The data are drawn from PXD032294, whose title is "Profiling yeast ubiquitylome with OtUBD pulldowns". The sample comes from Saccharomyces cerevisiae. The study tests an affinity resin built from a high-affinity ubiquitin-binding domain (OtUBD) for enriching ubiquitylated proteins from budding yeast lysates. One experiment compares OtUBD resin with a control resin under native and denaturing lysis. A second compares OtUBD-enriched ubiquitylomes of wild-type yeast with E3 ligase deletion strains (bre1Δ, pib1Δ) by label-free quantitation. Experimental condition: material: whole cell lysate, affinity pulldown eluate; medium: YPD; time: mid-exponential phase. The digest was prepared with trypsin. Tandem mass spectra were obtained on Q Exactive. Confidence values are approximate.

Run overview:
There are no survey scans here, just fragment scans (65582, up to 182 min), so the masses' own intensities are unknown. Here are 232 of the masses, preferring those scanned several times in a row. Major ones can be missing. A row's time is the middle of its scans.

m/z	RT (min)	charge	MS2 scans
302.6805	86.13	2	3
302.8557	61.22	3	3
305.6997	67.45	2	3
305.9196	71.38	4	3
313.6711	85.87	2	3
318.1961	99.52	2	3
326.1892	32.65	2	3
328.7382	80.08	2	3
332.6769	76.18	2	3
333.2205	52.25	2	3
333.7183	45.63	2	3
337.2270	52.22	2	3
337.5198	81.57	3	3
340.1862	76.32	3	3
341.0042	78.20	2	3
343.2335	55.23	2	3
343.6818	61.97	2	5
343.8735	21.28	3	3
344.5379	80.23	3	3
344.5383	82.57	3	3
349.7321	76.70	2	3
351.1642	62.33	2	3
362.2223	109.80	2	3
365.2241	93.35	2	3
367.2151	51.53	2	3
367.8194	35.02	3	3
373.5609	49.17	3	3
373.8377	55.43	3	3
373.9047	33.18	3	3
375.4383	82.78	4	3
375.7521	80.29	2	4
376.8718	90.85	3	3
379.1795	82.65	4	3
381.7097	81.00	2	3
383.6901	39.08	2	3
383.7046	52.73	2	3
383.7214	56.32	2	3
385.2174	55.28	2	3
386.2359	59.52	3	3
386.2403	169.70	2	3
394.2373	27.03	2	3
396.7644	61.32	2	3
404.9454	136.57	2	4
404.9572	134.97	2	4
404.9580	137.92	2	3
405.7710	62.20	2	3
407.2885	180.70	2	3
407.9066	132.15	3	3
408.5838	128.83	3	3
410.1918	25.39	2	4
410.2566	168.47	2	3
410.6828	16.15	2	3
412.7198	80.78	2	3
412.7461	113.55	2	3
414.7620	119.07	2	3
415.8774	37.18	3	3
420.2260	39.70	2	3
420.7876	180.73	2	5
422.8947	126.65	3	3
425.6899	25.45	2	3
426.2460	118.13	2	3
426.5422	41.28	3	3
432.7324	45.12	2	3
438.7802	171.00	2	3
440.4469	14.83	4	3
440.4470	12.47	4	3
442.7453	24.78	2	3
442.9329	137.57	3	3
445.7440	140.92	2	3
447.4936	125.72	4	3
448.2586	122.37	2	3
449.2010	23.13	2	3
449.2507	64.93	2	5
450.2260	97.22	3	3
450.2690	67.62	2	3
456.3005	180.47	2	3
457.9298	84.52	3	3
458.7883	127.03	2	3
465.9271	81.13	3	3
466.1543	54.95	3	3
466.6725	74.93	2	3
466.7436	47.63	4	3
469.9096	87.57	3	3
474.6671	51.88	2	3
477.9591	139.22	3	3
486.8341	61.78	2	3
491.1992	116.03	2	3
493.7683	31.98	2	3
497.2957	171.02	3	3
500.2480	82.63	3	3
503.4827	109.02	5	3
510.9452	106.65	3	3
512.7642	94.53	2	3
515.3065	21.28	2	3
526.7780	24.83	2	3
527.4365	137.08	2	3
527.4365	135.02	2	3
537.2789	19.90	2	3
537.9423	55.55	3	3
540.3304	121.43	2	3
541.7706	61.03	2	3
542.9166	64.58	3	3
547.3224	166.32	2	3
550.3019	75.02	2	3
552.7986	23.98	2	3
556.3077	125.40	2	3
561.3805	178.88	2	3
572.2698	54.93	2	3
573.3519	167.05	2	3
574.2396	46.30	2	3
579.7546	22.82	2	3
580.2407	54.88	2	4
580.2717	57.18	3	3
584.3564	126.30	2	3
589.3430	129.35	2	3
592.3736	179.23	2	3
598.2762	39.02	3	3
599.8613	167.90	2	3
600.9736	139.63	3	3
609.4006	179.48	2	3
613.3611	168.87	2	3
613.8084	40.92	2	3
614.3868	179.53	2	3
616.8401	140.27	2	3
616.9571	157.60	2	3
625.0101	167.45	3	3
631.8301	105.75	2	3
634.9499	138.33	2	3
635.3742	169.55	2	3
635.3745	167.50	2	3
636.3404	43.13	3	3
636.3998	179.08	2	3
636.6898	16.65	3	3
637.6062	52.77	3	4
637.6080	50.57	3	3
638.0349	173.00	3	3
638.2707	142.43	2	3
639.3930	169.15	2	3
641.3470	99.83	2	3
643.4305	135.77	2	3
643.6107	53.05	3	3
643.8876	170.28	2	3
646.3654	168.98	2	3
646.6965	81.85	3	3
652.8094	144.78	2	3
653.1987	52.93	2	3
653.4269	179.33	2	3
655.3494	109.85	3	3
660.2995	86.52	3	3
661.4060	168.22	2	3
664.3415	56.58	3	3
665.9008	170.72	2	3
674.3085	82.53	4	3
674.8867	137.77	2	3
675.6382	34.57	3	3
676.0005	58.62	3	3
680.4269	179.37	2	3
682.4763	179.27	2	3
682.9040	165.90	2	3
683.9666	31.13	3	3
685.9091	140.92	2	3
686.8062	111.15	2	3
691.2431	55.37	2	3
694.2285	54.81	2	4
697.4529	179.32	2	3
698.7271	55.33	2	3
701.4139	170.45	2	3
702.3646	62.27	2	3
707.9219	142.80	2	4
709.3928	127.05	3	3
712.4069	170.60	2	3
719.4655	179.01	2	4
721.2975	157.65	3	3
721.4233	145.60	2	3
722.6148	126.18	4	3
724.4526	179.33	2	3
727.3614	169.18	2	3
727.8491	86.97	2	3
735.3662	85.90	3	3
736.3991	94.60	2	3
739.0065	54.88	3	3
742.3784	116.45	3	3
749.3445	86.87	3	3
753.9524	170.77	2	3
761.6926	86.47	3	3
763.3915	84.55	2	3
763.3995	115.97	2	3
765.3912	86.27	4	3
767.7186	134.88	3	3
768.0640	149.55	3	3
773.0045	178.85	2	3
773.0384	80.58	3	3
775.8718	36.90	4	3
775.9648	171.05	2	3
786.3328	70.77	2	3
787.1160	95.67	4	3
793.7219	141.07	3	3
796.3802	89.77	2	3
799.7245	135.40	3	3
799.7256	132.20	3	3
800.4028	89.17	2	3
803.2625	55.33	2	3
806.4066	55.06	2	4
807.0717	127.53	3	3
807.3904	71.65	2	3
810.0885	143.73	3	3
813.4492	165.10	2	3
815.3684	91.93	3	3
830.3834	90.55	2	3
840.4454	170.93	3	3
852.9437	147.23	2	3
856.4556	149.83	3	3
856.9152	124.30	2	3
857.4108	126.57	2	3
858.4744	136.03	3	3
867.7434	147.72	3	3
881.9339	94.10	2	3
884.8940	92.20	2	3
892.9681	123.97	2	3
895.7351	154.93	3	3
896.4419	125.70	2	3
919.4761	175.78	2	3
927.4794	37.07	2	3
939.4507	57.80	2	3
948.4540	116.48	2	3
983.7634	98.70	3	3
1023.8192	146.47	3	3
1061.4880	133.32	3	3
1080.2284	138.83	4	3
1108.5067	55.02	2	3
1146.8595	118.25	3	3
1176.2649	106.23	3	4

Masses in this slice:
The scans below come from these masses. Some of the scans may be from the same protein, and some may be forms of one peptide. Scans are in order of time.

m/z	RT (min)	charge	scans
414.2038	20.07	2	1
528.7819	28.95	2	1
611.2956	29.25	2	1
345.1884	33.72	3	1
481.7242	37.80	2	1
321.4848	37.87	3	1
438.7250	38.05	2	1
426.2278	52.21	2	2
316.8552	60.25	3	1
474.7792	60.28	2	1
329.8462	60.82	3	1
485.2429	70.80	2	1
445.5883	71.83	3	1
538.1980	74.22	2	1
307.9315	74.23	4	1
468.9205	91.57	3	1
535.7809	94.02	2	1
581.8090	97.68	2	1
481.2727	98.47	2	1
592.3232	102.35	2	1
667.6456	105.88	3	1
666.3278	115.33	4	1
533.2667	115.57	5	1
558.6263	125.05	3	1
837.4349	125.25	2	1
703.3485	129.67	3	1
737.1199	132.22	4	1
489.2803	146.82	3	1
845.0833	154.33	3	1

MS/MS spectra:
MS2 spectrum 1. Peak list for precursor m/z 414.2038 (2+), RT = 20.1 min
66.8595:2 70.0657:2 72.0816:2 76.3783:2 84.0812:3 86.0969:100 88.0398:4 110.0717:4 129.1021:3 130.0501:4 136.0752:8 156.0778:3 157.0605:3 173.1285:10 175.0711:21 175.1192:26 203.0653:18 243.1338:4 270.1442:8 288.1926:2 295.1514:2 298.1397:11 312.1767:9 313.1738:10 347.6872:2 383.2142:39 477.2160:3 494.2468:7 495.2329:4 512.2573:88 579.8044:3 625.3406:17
Top hit: DSIEAHR
Estimated confidence: 0.99
Annotated peaks:
imm. L/I	86.0969
y4	512.2573
y3	383.2142
y1	175.1192
a2	175.0711
b2	203.0653
y5	625.3406
b3-H2O	298.1397
y5^2	313.1738
y2	312.1767
y4-H2O	494.2468
imm. H	110.0717
a1	88.0398
internal IE	243.1338
y4-NH3	495.2329
y2-NH3	295.1514
y6-H2O^2	347.6872

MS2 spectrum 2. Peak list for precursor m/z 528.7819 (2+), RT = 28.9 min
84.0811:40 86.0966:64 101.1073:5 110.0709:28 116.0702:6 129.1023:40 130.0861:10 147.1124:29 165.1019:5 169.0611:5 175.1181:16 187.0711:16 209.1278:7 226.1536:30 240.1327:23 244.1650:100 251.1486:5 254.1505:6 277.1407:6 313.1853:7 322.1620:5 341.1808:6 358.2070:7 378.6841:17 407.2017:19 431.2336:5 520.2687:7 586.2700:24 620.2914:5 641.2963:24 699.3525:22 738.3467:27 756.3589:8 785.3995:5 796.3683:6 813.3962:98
Top hit: HRYEINPK
Estimated confidence: 0.99
Annotated peaks:
y2	244.1650
b6	813.3962
imm. L/I	86.0966
y1-H2O	129.1023
imm. K-NH3	84.0811
y2-H2O	226.1536
y1	147.1124
imm. H	110.0709
b4	586.2700
b5	699.3525
b6^2	407.2017
y1-NH3	130.0861
p-NH3^2	520.2687
y3	358.2070
b2-NH3	277.1407
y3-NH3	341.1808
b6-NH3	796.3683
a6	785.3995
imm. K	101.1073

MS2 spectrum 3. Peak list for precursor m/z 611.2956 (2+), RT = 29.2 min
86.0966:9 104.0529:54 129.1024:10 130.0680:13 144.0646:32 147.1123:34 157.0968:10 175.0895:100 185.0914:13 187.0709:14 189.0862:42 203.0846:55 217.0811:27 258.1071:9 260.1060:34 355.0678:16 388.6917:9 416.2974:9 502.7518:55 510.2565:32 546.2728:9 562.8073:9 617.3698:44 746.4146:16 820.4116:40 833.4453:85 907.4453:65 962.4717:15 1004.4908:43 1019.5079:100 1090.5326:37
Top hit: MAGESESNLRK
Estimated confidence: 0.99
Annotated peaks:
a2	175.0895
y9	1019.5079
y7	833.4453
b2	203.0846
imm. M	104.0529
y5	617.3698
internal ES-CO	189.0862
y10	1090.5326
b3	260.1060
y1	147.1123
y9^2	510.2565
internal ES	217.0811
y6	746.4146
internal GE	187.0709
y1-H2O	129.1024
imm. L/I	86.0966
internal AGE	258.1071
y3	416.2974

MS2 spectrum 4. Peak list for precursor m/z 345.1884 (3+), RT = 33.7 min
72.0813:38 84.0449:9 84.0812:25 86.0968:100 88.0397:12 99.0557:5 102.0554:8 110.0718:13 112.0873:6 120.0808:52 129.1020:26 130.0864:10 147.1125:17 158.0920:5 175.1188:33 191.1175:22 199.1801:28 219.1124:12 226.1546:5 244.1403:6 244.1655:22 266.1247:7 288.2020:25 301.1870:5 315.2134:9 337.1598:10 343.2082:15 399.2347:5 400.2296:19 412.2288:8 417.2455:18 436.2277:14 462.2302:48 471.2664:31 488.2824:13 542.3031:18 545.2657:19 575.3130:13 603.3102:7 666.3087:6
Top hit: RSVSDAELR isolated at M+1
Estimated confidence: 0.99
Annotated peaks:
imm. L/I	86.0968
imm. V	72.0813
y1	175.1188
y2	288.2020
b5	545.2657
y3	417.2455
b3	343.2082
y4	488.2824
imm. D	88.0397
y6-NH3^2	337.1598
a3	315.2134
imm. E-H2O	84.0449
b4-H2O	412.2288
imm. E	102.0554
y5	603.3102
b2	244.1403
imm. R-NH3	112.0873
y1-NH3	158.0920
y3-H2O	399.2347

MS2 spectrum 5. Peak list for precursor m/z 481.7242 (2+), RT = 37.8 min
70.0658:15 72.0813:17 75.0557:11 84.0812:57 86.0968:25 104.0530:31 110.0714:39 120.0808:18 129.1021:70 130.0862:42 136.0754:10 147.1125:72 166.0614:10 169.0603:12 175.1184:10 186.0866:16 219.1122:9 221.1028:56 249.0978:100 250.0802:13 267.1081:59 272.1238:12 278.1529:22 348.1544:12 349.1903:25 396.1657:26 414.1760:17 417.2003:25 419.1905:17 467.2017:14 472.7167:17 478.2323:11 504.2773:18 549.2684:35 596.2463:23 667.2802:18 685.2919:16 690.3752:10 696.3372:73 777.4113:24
Top hit: EHFAEAMK
Estimated confidence: 0.99
Annotated peaks:
b2-H2O	249.0978
y6	696.3372
y1	147.1125
y1-H2O	129.1021
b2	267.1081
imm. K-NH3	84.0812
y1-NH3	130.0862
imm. H	110.0714
y5	549.2684
imm. M	104.0530
b3-H2O	396.1657
y3	349.1903
y7^2	417.2003
b5-H2O	596.2463
y2	278.1529
b6-H2O	667.2802
imm. F	120.0808
b3	414.1760
p-H2O^2	472.7167
internal FAEA	419.1905
b6	685.2919
b4-H2O	467.2017
internal AEA	272.1238
internal FAE	348.1544
y4	478.2323
internal FA	219.1122

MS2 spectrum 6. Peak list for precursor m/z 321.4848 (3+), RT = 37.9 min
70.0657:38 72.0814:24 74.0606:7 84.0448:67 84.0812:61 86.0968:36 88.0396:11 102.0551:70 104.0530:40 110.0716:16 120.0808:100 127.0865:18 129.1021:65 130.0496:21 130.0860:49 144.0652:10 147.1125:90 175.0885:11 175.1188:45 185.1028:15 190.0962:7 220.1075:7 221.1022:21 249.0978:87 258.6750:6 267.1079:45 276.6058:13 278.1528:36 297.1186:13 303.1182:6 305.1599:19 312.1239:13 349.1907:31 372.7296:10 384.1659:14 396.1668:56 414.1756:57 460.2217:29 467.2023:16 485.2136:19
The same neutral mass as scan 5, at another charge and at about the same time. Shared peaks include scan 5's b2, b3, y1, y2 and y3.
Top hit: EHFAEAMK
Estimated confidence: 0.99
Annotated peaks:
imm. F	120.0808
y1	147.1125
b2-H2O	249.0978
a1	102.0551
imm. E-H2O	84.0448
y1-H2O	129.1021
imm. K-NH3	84.0812
b3	414.1756
b3-H2O	396.1668
y1-NH3	130.0860
b2	267.1079
imm. M	104.0530
y2	278.1528
y3	349.1907
y4-H2O	460.2217
b4	485.2136
b4-H2O	467.2023
imm. H	110.0716
y1^2	74.0606

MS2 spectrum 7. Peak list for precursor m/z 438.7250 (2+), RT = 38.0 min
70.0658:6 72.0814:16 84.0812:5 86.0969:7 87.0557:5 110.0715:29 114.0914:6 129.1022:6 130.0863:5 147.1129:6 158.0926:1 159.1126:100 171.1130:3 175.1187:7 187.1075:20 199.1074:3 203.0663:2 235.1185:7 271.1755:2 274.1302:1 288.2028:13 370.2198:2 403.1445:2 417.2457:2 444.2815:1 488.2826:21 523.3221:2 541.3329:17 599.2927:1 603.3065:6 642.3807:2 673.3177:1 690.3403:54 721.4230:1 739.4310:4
Top hit: SVSDAELR
Estimated confidence: 0.99
Annotated peaks:
a2	159.1126
y6	690.3403
y4	488.2826
b2	187.1075
imm. V	72.0814
y2	288.2028
imm. L/I	86.0969
y1	175.1187
y5	603.3065
y2-NH3	271.1755
internal SDAE	403.1445
y3	417.2457
internal SD	203.0663
y1-NH3	158.0926
y6-NH3	673.3177
Further peaks fit a co-eluting peptide: HPTPPSLK (2+, m/z 438.75): y1 147.1129, b2 235.1185, y4 444.2815, y5 541.3329, y6 642.3807, y7 739.4310

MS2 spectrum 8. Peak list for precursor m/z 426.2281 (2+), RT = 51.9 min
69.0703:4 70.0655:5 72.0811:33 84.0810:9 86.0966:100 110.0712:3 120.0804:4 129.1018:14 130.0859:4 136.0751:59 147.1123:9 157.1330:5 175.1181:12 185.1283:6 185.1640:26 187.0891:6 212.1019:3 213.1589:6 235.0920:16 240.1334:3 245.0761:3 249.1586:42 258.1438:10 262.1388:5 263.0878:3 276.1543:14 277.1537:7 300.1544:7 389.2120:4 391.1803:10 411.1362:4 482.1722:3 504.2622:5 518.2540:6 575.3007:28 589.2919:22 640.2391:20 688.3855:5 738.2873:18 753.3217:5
Top hit: YIAIDEK
Estimated confidence: 0.99
Annotated peaks:
imm. L/I	86.0966
imm. Y	136.0751
a2	249.1586
y5	575.3007
y2	276.1543
y1-H2O	129.1018
y3	391.1803
y2-H2O	258.1438
imm. K-NH3	84.0810
y1	147.1123
internal AID	300.1544
b2	277.1537
internal IA	185.1283
internal IA-CO	157.1330
y4	504.2622
y6	688.3855
y1-NH3	130.0859
internal DE	245.0761
Further peaks fit a co-eluting peptide: IC(mmts)AEVDR (2+, m/z 426.19): y1 175.1181, b2 263.0878, y3 389.2120, y4 518.2540, y5 589.2919, y6 738.2873

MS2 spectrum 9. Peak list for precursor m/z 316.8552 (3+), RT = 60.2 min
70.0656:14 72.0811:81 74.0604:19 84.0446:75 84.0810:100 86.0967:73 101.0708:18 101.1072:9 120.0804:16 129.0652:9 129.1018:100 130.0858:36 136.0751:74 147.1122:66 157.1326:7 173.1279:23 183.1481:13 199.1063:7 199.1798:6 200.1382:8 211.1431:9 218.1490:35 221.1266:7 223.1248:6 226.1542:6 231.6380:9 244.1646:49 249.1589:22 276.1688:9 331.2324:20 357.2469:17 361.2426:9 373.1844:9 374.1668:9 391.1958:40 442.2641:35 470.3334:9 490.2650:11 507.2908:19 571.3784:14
Top hit: KFDVQLAK
Estimated confidence: 0.99
Annotated peaks:
y1-H2O	129.1018
imm. K-NH3	84.0810
imm. V	72.0811
imm. Q-NH3	84.0446
imm. L/I	86.0967
y1	147.1122
b3	391.1958
y1-NH3	130.0858
y4-NH3	442.2641
y2	218.1490
y3	331.2324
y1^2	74.0604
imm. Q	101.0708
imm. F	120.0804
b4	490.2650
a1	101.1072
b2	276.1688
b3-NH3	374.1668
b3-H2O	373.1844
y2-H2O	200.1382

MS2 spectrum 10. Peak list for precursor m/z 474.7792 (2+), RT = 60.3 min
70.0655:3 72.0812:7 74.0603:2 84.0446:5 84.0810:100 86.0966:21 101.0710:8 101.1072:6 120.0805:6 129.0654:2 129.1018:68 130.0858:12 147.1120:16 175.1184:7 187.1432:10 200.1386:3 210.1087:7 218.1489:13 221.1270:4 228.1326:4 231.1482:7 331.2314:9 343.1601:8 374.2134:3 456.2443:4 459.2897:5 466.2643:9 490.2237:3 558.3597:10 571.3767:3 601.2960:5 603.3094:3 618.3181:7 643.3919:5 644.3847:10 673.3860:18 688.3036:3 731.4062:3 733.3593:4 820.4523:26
The same neutral mass as scan 9, in a different charge state and at about the same time. Shared peaks include that scan's y1, y2 and y3.
Top hit: KFDVQLAK
Estimated confidence: 0.99
Annotated peaks:
imm. K-NH3	84.0810
y1-H2O	129.1018
y7	820.4523
imm. L/I	86.0966
y6	673.3860
y1	147.1120
y2	218.1489
y1-NH3	130.0858
y5	558.3597
y3	331.2314
p-NH3^2	466.2643
internal DVQ	343.1601
imm. Q	101.0710
b5	618.3181
imm. V	72.0812
a1	101.1072
imm. F	120.0805
y4	459.2897
b5-NH3	601.2960
imm. Q-NH3	84.0446
internal DVQL	456.2443
b6	731.4062
internal FDVQ	490.2237
y2-H2O	200.1386

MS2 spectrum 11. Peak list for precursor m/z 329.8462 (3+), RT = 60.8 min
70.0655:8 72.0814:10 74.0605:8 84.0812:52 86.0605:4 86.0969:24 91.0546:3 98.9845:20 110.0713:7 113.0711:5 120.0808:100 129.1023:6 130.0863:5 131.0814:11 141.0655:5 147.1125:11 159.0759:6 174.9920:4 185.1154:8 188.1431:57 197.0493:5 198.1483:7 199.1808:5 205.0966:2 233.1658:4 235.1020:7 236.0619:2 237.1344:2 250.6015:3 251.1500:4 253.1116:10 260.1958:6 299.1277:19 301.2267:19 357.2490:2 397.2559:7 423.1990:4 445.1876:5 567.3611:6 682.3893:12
Top hit: FGTDAVHLK
Estimated confidence: 0.99
Annotated peaks:
imm. F	120.0808
imm. K-NH3	84.0812
imm. L/I	86.0969
y6	682.3893
y1	147.1125
internal GT-CO	131.0814
imm. V	72.0814
y1^2	74.0605
y3	397.2559
imm. H	110.0713
y1-H2O	129.1023
internal GT	159.0759
y5	567.3611
y2	260.1958
internal GT-H2O	141.0655
y1-NH3	130.0863
internal DAVH	423.1990
internal HL	251.1500
internal VH	237.1344
b2	205.0966

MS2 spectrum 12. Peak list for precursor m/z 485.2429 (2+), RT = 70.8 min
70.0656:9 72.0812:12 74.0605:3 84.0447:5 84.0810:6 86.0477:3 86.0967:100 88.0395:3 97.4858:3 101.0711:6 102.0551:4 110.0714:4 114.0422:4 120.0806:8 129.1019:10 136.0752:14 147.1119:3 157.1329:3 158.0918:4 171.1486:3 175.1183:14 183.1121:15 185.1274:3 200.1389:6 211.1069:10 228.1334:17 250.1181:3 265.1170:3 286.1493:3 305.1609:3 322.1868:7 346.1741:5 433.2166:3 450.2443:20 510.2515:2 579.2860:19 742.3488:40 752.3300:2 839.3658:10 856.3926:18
Top hit: LNYEQFR
Estimated confidence: 0.99
Annotated peaks:
imm. L/I	86.0967
y5	742.3488
y3	450.2443
y4	579.2860
y6	856.3926
b2	228.1334
imm. Y	136.0752
y1	175.1183
b2-NH3	211.1069
y6-NH3	839.3658
imm. F	120.0806
y2	322.1868
a2	200.1389
imm. Q	101.0711
imm. E-H2O	84.0447
imm. E	102.0551
y1-NH3	158.0918
y3-NH3	433.2166
y2-NH3	305.1609

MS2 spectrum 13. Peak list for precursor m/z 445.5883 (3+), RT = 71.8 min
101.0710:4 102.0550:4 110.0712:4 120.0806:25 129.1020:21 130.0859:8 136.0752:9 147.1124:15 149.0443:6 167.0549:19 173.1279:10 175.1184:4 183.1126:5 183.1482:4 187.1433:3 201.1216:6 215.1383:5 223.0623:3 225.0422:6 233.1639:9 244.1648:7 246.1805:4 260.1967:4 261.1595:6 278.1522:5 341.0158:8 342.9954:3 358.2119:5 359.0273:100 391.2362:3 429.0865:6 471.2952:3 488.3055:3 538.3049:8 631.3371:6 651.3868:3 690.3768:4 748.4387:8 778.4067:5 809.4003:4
Top hit: KSNKEPIFLMK
Estimated confidence: 0.99
Annotated peaks:
imm. F	120.0806
y1-H2O	129.1020
y1	147.1124
y1-NH3	130.0859
y4	538.3049
y6	748.4387
y2	278.1522
internal PIF	358.2119
imm. E	102.0550
y5	651.3868
y3	391.2362
internal PIFL	471.2952

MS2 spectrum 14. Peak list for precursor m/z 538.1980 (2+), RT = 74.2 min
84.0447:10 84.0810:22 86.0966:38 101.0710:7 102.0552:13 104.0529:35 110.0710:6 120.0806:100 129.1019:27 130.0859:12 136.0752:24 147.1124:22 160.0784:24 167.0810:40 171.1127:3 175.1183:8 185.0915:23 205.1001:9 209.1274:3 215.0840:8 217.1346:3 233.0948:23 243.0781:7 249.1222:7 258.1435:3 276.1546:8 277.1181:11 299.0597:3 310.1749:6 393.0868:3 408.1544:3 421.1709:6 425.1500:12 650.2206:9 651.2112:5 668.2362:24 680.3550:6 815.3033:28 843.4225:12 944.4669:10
Top hit: EMFENC(mmts)EK
Estimated confidence: 0.99
Annotated peaks:
imm. F	120.0806
imm. M	104.0529
y6	815.3033
y1-H2O	129.1019
y5	668.2362
a2	233.0948
imm. K-NH3	84.0810
y1	147.1124
a1	102.0552
y1-NH3	130.0859
y3	425.1500
internal FE	277.1181
imm. E-H2O	84.0447
y5-H2O	650.2206
y2	276.1546
internal FE-CO	249.1222
b2-H2O	243.0781
y5-NH3	651.2112
internal ENC(mmts)	393.0868
b3	408.1544
y2-H2O	258.1435

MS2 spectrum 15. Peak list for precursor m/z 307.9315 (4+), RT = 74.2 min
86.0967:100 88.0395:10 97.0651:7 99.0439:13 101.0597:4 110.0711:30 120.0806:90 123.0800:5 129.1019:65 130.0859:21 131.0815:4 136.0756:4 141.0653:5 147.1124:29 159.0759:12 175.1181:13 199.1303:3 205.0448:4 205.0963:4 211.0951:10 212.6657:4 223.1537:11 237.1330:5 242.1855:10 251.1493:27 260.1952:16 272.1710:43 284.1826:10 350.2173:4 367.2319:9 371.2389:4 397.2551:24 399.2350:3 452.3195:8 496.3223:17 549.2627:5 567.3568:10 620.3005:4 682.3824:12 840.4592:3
Compared with scan 11, this peptide measures about 241.18 Da heavier. Shared peaks include that scan's y1, y2, y3, y5 and y6.
Top hit: LKFGTDAVHLK
Estimated confidence: 0.99
Annotated peaks:
imm. L/I	86.0967
imm. F	120.0806
y1-H2O	129.1019
imm. H	110.0711
y1	147.1124
internal HL	251.1493
y3	397.2551
y1-NH3	130.0859
y4	496.3223
y2	260.1952
internal GT	159.0759
y6	682.3824
internal HL-CO	223.1537
y5^2	284.1826
b2	242.1855
imm. D	88.0395
y5	567.3568
internal GT-H2O	141.0653
internal VH	237.1330
internal GT-CO	131.0815
internal VHL	350.2173
b3-H2O	371.2389
internal FG	205.0963
y8	840.4592
y3^2	199.1303

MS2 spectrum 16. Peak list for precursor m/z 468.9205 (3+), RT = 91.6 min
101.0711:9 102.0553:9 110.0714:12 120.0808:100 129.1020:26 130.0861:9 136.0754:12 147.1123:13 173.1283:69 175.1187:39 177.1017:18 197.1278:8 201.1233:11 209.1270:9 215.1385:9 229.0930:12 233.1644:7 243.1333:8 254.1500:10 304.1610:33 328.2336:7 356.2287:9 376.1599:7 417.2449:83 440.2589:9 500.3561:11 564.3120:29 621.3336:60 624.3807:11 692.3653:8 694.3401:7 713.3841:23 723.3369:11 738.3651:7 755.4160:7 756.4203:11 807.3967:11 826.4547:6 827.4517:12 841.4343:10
Top hit: K(gg)LLEDAGFIER
Estimated confidence: 0.75
Annotated peaks:
imm. F	120.0808
y3	417.2449
y5	621.3336
y1	175.1187
y2	304.1610
y4	564.3120
b5	713.3841
y7	807.3967
b7	841.4343
internal LE-CO	215.1385
y3^2	209.1270
b2	356.2287
imm. E	102.0553
internal LE	243.1333
y6	692.3653
a2	328.2336

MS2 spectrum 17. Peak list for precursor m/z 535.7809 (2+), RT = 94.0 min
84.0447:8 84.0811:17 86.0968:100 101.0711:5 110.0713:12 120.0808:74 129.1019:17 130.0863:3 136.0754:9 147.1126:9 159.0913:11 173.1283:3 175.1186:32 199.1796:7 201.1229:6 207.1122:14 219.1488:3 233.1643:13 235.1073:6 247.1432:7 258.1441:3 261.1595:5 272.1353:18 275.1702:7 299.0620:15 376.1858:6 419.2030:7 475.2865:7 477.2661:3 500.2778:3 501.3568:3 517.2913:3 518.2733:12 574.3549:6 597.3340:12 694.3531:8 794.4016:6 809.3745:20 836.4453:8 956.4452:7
Top hit: FSDFVSLQK
Estimated confidence: 0.99
Annotated peaks:
imm. L/I	86.0968
imm. F	120.0808
y1-H2O	129.1019
imm. K-NH3	84.0811
a2	207.1122
y1	147.1126
imm. Q-NH3	84.0447
y7	836.4453
internal FV	247.1432
y2	275.1702
y4	475.2865
y5	574.3549
b2	235.1073
internal SL	201.1229
imm. Q	101.0711
internal FV-CO	219.1488
y1-NH3	130.0863
y2-NH3	258.1441
internal SL-CO	173.1283

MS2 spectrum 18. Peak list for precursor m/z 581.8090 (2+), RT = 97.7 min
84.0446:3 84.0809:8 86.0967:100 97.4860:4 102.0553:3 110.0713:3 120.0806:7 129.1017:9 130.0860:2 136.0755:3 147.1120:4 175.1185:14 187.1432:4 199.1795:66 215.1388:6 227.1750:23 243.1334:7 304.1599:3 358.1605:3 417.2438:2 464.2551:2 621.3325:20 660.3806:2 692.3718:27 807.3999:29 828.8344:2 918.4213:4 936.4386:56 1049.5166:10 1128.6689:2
Top hit: LLEDAGFIER
Estimated confidence: 0.99
Annotated peaks:
imm. L/I	86.0967
a2	199.1795
y8	936.4386
y7	807.3999
y6	692.3718
b2	227.1750
y5	621.3325
y1	175.1185
y9	1049.5166
internal LE	243.1334
imm. F	120.0806
internal LE-CO	215.1388
y8-H2O	918.4213
internal LED	358.1605
imm. E-H2O	84.0446
y2	304.1599
imm. E	102.0553
y3	417.2438

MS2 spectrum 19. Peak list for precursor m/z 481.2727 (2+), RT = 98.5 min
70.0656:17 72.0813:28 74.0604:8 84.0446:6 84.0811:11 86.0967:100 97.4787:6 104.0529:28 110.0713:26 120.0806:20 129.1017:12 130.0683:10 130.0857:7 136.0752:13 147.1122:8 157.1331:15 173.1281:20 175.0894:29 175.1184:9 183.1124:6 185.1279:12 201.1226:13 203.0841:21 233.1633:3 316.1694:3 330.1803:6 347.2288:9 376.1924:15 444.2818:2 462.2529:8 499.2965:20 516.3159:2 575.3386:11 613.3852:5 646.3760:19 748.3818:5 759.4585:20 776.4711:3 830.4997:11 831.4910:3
Top hit: MALAIDSIK
Estimated confidence: 0.99
Annotated peaks:
imm. L/I	86.0967
a2	175.0894
imm. M	104.0529
b2	203.0841
internal SI-CO	173.1281
y7	759.4585
y6	646.3760
internal AL-CO	157.1331
internal SI	201.1226
internal AL	185.1279
y1-H2O	129.1017
y8	830.4997
y5	575.3386
imm. K-NH3	84.0811
y3	347.2288
y1	147.1122
y4	462.2529
y1-NH3	130.0857
internal SI-H2O	183.1124
b3	316.1694

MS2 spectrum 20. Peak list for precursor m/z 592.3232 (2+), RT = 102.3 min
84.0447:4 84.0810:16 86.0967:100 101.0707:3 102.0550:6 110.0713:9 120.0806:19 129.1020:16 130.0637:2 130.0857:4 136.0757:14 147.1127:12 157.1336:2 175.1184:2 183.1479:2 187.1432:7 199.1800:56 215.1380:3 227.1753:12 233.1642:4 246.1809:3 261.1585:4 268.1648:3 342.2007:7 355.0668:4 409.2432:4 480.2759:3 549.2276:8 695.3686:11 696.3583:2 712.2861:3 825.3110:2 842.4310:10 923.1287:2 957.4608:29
Top hit: IIDFGSAAYVK
Estimated confidence: 0.99
Annotated peaks:
imm. L/I	86.0967
a2	199.1800
y9	957.4608
imm. F	120.0806
y1-H2O	129.1020
imm. K-NH3	84.0810
imm. Y	136.0757
b2	227.1753
y1	147.1127
y7	695.3686
y8	842.4310
b3	342.2007
y3	409.2432
y1-NH3	130.0857
y2	246.1809
y4	480.2759

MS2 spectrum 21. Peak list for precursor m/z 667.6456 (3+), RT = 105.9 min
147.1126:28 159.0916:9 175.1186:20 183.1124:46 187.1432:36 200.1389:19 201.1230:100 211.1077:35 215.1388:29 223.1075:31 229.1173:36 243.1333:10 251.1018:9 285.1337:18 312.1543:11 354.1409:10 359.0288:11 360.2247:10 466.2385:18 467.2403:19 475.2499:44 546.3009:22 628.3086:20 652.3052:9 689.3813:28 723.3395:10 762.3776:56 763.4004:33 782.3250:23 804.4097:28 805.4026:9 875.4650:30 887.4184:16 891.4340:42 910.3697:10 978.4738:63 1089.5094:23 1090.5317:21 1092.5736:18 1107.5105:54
Top hit: KFDEC(mmts)IQNTITDHYVK isolated at M+1
Estimated confidence: 0.80
Annotated peaks:
y6	762.3776
y7	875.4650
y1	147.1126
b6	782.3250
y4	546.3009
y9	1090.5317
b7	910.3697

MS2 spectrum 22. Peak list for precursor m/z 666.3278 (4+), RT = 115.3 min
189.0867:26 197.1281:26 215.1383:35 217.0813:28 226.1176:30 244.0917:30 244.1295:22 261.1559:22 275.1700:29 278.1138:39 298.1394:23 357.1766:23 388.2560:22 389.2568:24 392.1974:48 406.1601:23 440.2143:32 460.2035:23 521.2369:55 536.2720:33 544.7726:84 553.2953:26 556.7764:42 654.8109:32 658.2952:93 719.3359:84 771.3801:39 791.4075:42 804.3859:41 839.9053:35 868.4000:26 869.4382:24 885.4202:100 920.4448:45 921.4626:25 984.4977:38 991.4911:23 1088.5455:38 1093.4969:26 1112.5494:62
Top hit: TDKDGRPVYFEELGAVNLHEMNK
Estimated confidence: 0.99
Annotated peaks:
y7	885.4202
y5	658.2952
b12^2	719.3359
y10	1112.5494
y4	521.2369
y3	392.1974
y10^2	556.7764
b14^2	804.3859
y6	771.3801
y8	984.4977
b15^2	839.9053
b11^2	654.8109
b2	217.0813
y7-NH3	868.4000
internal PV	197.1281
a2	189.0867
b8	869.4382
internal FEE	406.1601
b4	460.2035
y2	261.1559
y2-NH3	244.1295

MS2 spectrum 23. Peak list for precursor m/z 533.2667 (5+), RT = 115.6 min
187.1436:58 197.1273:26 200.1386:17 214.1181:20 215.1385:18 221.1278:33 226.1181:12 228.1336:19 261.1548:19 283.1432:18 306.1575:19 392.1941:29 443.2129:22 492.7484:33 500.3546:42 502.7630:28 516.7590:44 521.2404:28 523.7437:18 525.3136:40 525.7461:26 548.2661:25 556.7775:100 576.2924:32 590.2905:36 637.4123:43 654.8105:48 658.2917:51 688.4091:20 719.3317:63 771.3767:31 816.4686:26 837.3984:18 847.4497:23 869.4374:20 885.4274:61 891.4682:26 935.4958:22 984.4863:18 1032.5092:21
The same neutral mass as scan 22, in a different charge state and at about the same time. Recurring here: scan 22's y2, y3, y4, y5, y6, y7, y8 and y10^2.
Top hit: TDKDGRPVYFEELGAVNLHEMNK
Estimated confidence: 0.99
Annotated peaks:
y10^2	556.7775
b12^2	719.3317
y7	885.4274
y5	658.2917
b11^2	654.8105
b9^2	516.7590
b10^2	590.2905
y8^2	492.7484
y6	771.3767
y3	392.1941
y4	521.2404
internal PV	197.1273
y10-NH3^2	548.2661
y7^2	443.2129
b9	1032.5092
internal VN	214.1181
b8	869.4374
internal NL	228.1336
y2	261.1548
y8	984.4863
internal NL-CO	200.1386

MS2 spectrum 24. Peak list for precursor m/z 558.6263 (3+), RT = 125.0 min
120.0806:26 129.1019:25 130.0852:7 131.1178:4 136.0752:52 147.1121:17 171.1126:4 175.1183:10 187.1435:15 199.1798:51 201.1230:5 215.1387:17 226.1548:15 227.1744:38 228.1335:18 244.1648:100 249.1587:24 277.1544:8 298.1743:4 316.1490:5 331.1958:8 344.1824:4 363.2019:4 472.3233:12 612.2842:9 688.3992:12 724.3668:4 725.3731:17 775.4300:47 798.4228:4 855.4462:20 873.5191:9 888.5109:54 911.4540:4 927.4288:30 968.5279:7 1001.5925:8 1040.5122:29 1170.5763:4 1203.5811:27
Top hit: GGLYLSDIGPWRDPK
Estimated confidence: 0.99
Annotated peaks:
y2	244.1648
imm. Y	136.0752
y1-H2O	129.1019
y7	855.4462
b3	228.1335
y1	147.1121
y2-H2O	226.1548
y8	968.5279
y1-NH3	130.0852
internal LSD	316.1490
y10	1170.5763
y6	798.4228

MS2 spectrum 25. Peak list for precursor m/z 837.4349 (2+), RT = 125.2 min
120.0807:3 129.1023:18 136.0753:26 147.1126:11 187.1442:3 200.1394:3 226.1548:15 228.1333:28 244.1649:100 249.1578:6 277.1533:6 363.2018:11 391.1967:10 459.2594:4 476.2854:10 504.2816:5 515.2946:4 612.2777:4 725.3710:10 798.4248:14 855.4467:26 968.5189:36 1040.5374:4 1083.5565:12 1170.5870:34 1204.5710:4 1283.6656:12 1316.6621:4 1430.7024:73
Same neutral mass as scan 24, in a different charge state and at about the same time. Recurring here: scan 24's b3, y1, y2, y6, y7 and y10.
Top hit: GGLYLSDIGPWRDPK
Estimated confidence: 0.99
Annotated peaks:
y2	244.1649
b13	1430.7024
y10	1170.5870
b3	228.1333
y7	855.4467
imm. Y	136.0753
y1-H2O	129.1023
y2-H2O	226.1548
y6	798.4248
y11	1283.6656
y9	1083.5565
a4	363.2018
y1	147.1126
b4	391.1967
a5	476.2854
internal LY	277.1533
internal LY-CO	249.1578
b5	504.2816
y4	515.2946
a3	200.1394

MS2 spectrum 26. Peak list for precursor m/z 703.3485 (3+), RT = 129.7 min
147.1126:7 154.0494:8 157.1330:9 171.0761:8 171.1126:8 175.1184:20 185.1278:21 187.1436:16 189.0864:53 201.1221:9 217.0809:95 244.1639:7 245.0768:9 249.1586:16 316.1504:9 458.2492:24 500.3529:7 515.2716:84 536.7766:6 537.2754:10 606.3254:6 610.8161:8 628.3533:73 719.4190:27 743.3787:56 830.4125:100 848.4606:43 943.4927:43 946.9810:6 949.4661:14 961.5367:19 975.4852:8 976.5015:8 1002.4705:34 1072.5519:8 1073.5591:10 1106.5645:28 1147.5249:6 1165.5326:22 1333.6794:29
Top hit: SEVDESKGGLYLSDIGPWR
Estimated confidence: 0.99
Annotated peaks:
y7	830.4125
b2	217.0809
y4	515.2716
y5	628.3533
y6	743.3787
a2	189.0864
y8	943.4927
b10	1002.4705
y12	1333.6794
y9	1106.5645
y3	458.2492
b11	1165.5326
y1	175.1184
internal DE	245.0768
b3	316.1504
internal LS	201.1221
internal GL	171.1126
b11-H2O	1147.5249

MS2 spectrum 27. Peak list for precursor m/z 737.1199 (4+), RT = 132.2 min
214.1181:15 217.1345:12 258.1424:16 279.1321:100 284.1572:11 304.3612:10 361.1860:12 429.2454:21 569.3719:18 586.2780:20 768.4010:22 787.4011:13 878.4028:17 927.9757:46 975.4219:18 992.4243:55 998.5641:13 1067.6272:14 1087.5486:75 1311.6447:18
Top hit: NDKLDYENVPSVIFSHPEAGSIGISEK
Estimated confidence: 0.60
Annotated peaks:
y11	1087.5486
b8	992.4243
y18^2	927.9757
b5	586.2780
y13	1311.6447
y2-H2O	258.1424
internal NV	214.1181
internal VPS	284.1572

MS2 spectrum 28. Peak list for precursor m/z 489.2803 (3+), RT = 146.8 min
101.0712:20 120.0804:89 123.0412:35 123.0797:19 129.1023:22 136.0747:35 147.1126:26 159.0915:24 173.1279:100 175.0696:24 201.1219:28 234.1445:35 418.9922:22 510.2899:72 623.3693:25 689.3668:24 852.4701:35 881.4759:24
Top hit: SLLNSVTQLYLSK
Estimated confidence: 0.99
Annotated peaks:
a2	173.1279
y4	510.2899
y2	234.1445
y7	852.4701
imm. Y	136.0747
b2	201.1219
y1	147.1126
y5	623.3693
y1-H2O	129.1023
imm. Q	101.0712

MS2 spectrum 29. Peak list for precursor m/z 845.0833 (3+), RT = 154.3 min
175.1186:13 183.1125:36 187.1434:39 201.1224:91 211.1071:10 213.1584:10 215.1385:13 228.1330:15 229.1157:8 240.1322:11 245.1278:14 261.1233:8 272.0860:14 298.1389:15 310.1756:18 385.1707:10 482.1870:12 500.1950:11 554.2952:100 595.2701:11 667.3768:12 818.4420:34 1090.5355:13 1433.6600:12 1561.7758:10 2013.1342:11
Top hit: EVSDSIVIEKEDVM(ox)EFLPFYK
Estimated confidence: 0.90
Annotated peaks:
y4	554.2952
a2	201.1224
y2	310.1756
b3-H2O	298.1389
internal PF	245.1278
y8	1090.5355
y11	1433.6600
y5	667.3768
b5-H2O	500.1950
y12	1561.7758
b2-H2O	211.1071
internal IV	213.1584
b2	229.1157

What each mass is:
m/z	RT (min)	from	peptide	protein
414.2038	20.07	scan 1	DSIEAHR	CDC48
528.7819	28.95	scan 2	HRYEINPK	URA7 (or a close relative)
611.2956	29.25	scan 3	MAGESESNLRK	CDC48
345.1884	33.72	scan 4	RSVSDAELR isolated at M+1	CDC48
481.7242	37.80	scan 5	EHFAEAMK	CDC48
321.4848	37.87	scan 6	EHFAEAMK	CDC48
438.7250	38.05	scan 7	SVSDAELR	CDC48
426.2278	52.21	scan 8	YIAIDEK	ALG5
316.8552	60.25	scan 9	KFDVQLAK	SEC14
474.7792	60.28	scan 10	KFDVQLAK	SEC14
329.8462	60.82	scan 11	FGTDAVHLK	EFM1
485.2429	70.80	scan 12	LNYEQFR	ALG5
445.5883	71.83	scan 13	KSNKEPIFLMK	EFM1
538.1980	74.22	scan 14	EMFENC(mmts)EK	SEC14
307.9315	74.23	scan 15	LKFGTDAVHLK	EFM1
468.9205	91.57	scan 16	K(gg)LLEDAGFIER (uncertain)	SEC14, if the peptide is right
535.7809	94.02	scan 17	FSDFVSLQK	PSK1
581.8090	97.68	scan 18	LLEDAGFIER	SEC14
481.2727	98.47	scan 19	MALAIDSIK	ALG5
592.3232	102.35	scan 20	IIDFGSAAYVK	PSK1
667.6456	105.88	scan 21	KFDEC(mmts)IQNTITDHYVK isolated at M+1 (uncertain)	GLR1, if the peptide is right
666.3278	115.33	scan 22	TDKDGRPVYFEELGAVNLHEMNK	SEC14
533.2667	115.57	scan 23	TDKDGRPVYFEELGAVNLHEMNK	SEC14
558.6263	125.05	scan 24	GGLYLSDIGPWRDPK	SEC14
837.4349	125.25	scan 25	GGLYLSDIGPWRDPK	SEC14
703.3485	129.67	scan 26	SEVDESKGGLYLSDIGPWR	SEC14
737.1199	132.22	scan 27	NDKLDYENVPSVIFSHPEAGSIGISEK (uncertain)	GLR1, if the peptide is right
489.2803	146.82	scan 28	SLLNSVTQLYLSK	EFM1
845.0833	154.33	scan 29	EVSDSIVIEKEDVM(ox)EFLPFYK	EFM1

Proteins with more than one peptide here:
- Scans 1, 3, 4, 5, 6 and 7: 5 peptides of Cell division control protein 48 (CDC48, P25694). These scans cover residues 288-298, 711-717, 756-763 and 767-775 of its 835 residues.
- Scans 8, 12 and 19: 3 peptides of Dolichyl-phosphate beta-glucosyltransferase (ALG5, P40350). These scans cover residues 47-53, 134-140 and 303-311 of its 334 residues.
- Scans 9, 10, 14, 18, 22, 23, 24, 25 and 26: 6 peptides of SEC14 cytosolic factor (SEC14, P24280). These scans cover residues 43-52, 66-81, 114-136 and 268-289 of its 304 residues. Scan 16 may belong here too.
- Scans 11, 13, 15, 28 and 29: 5 peptides of Protein-lysine N-methyltransferase EFM1 (EFM1, P38732). These scans cover residues 77-100, 509-529 and 568-578 of its 585 residues.
- Scans 17 and 20: 2 peptides of Serine/threonine-protein kinase PSK1 (PSK1, P31374). These scans cover residues 1093-1101 and 1246-1256 of its 1356 residues.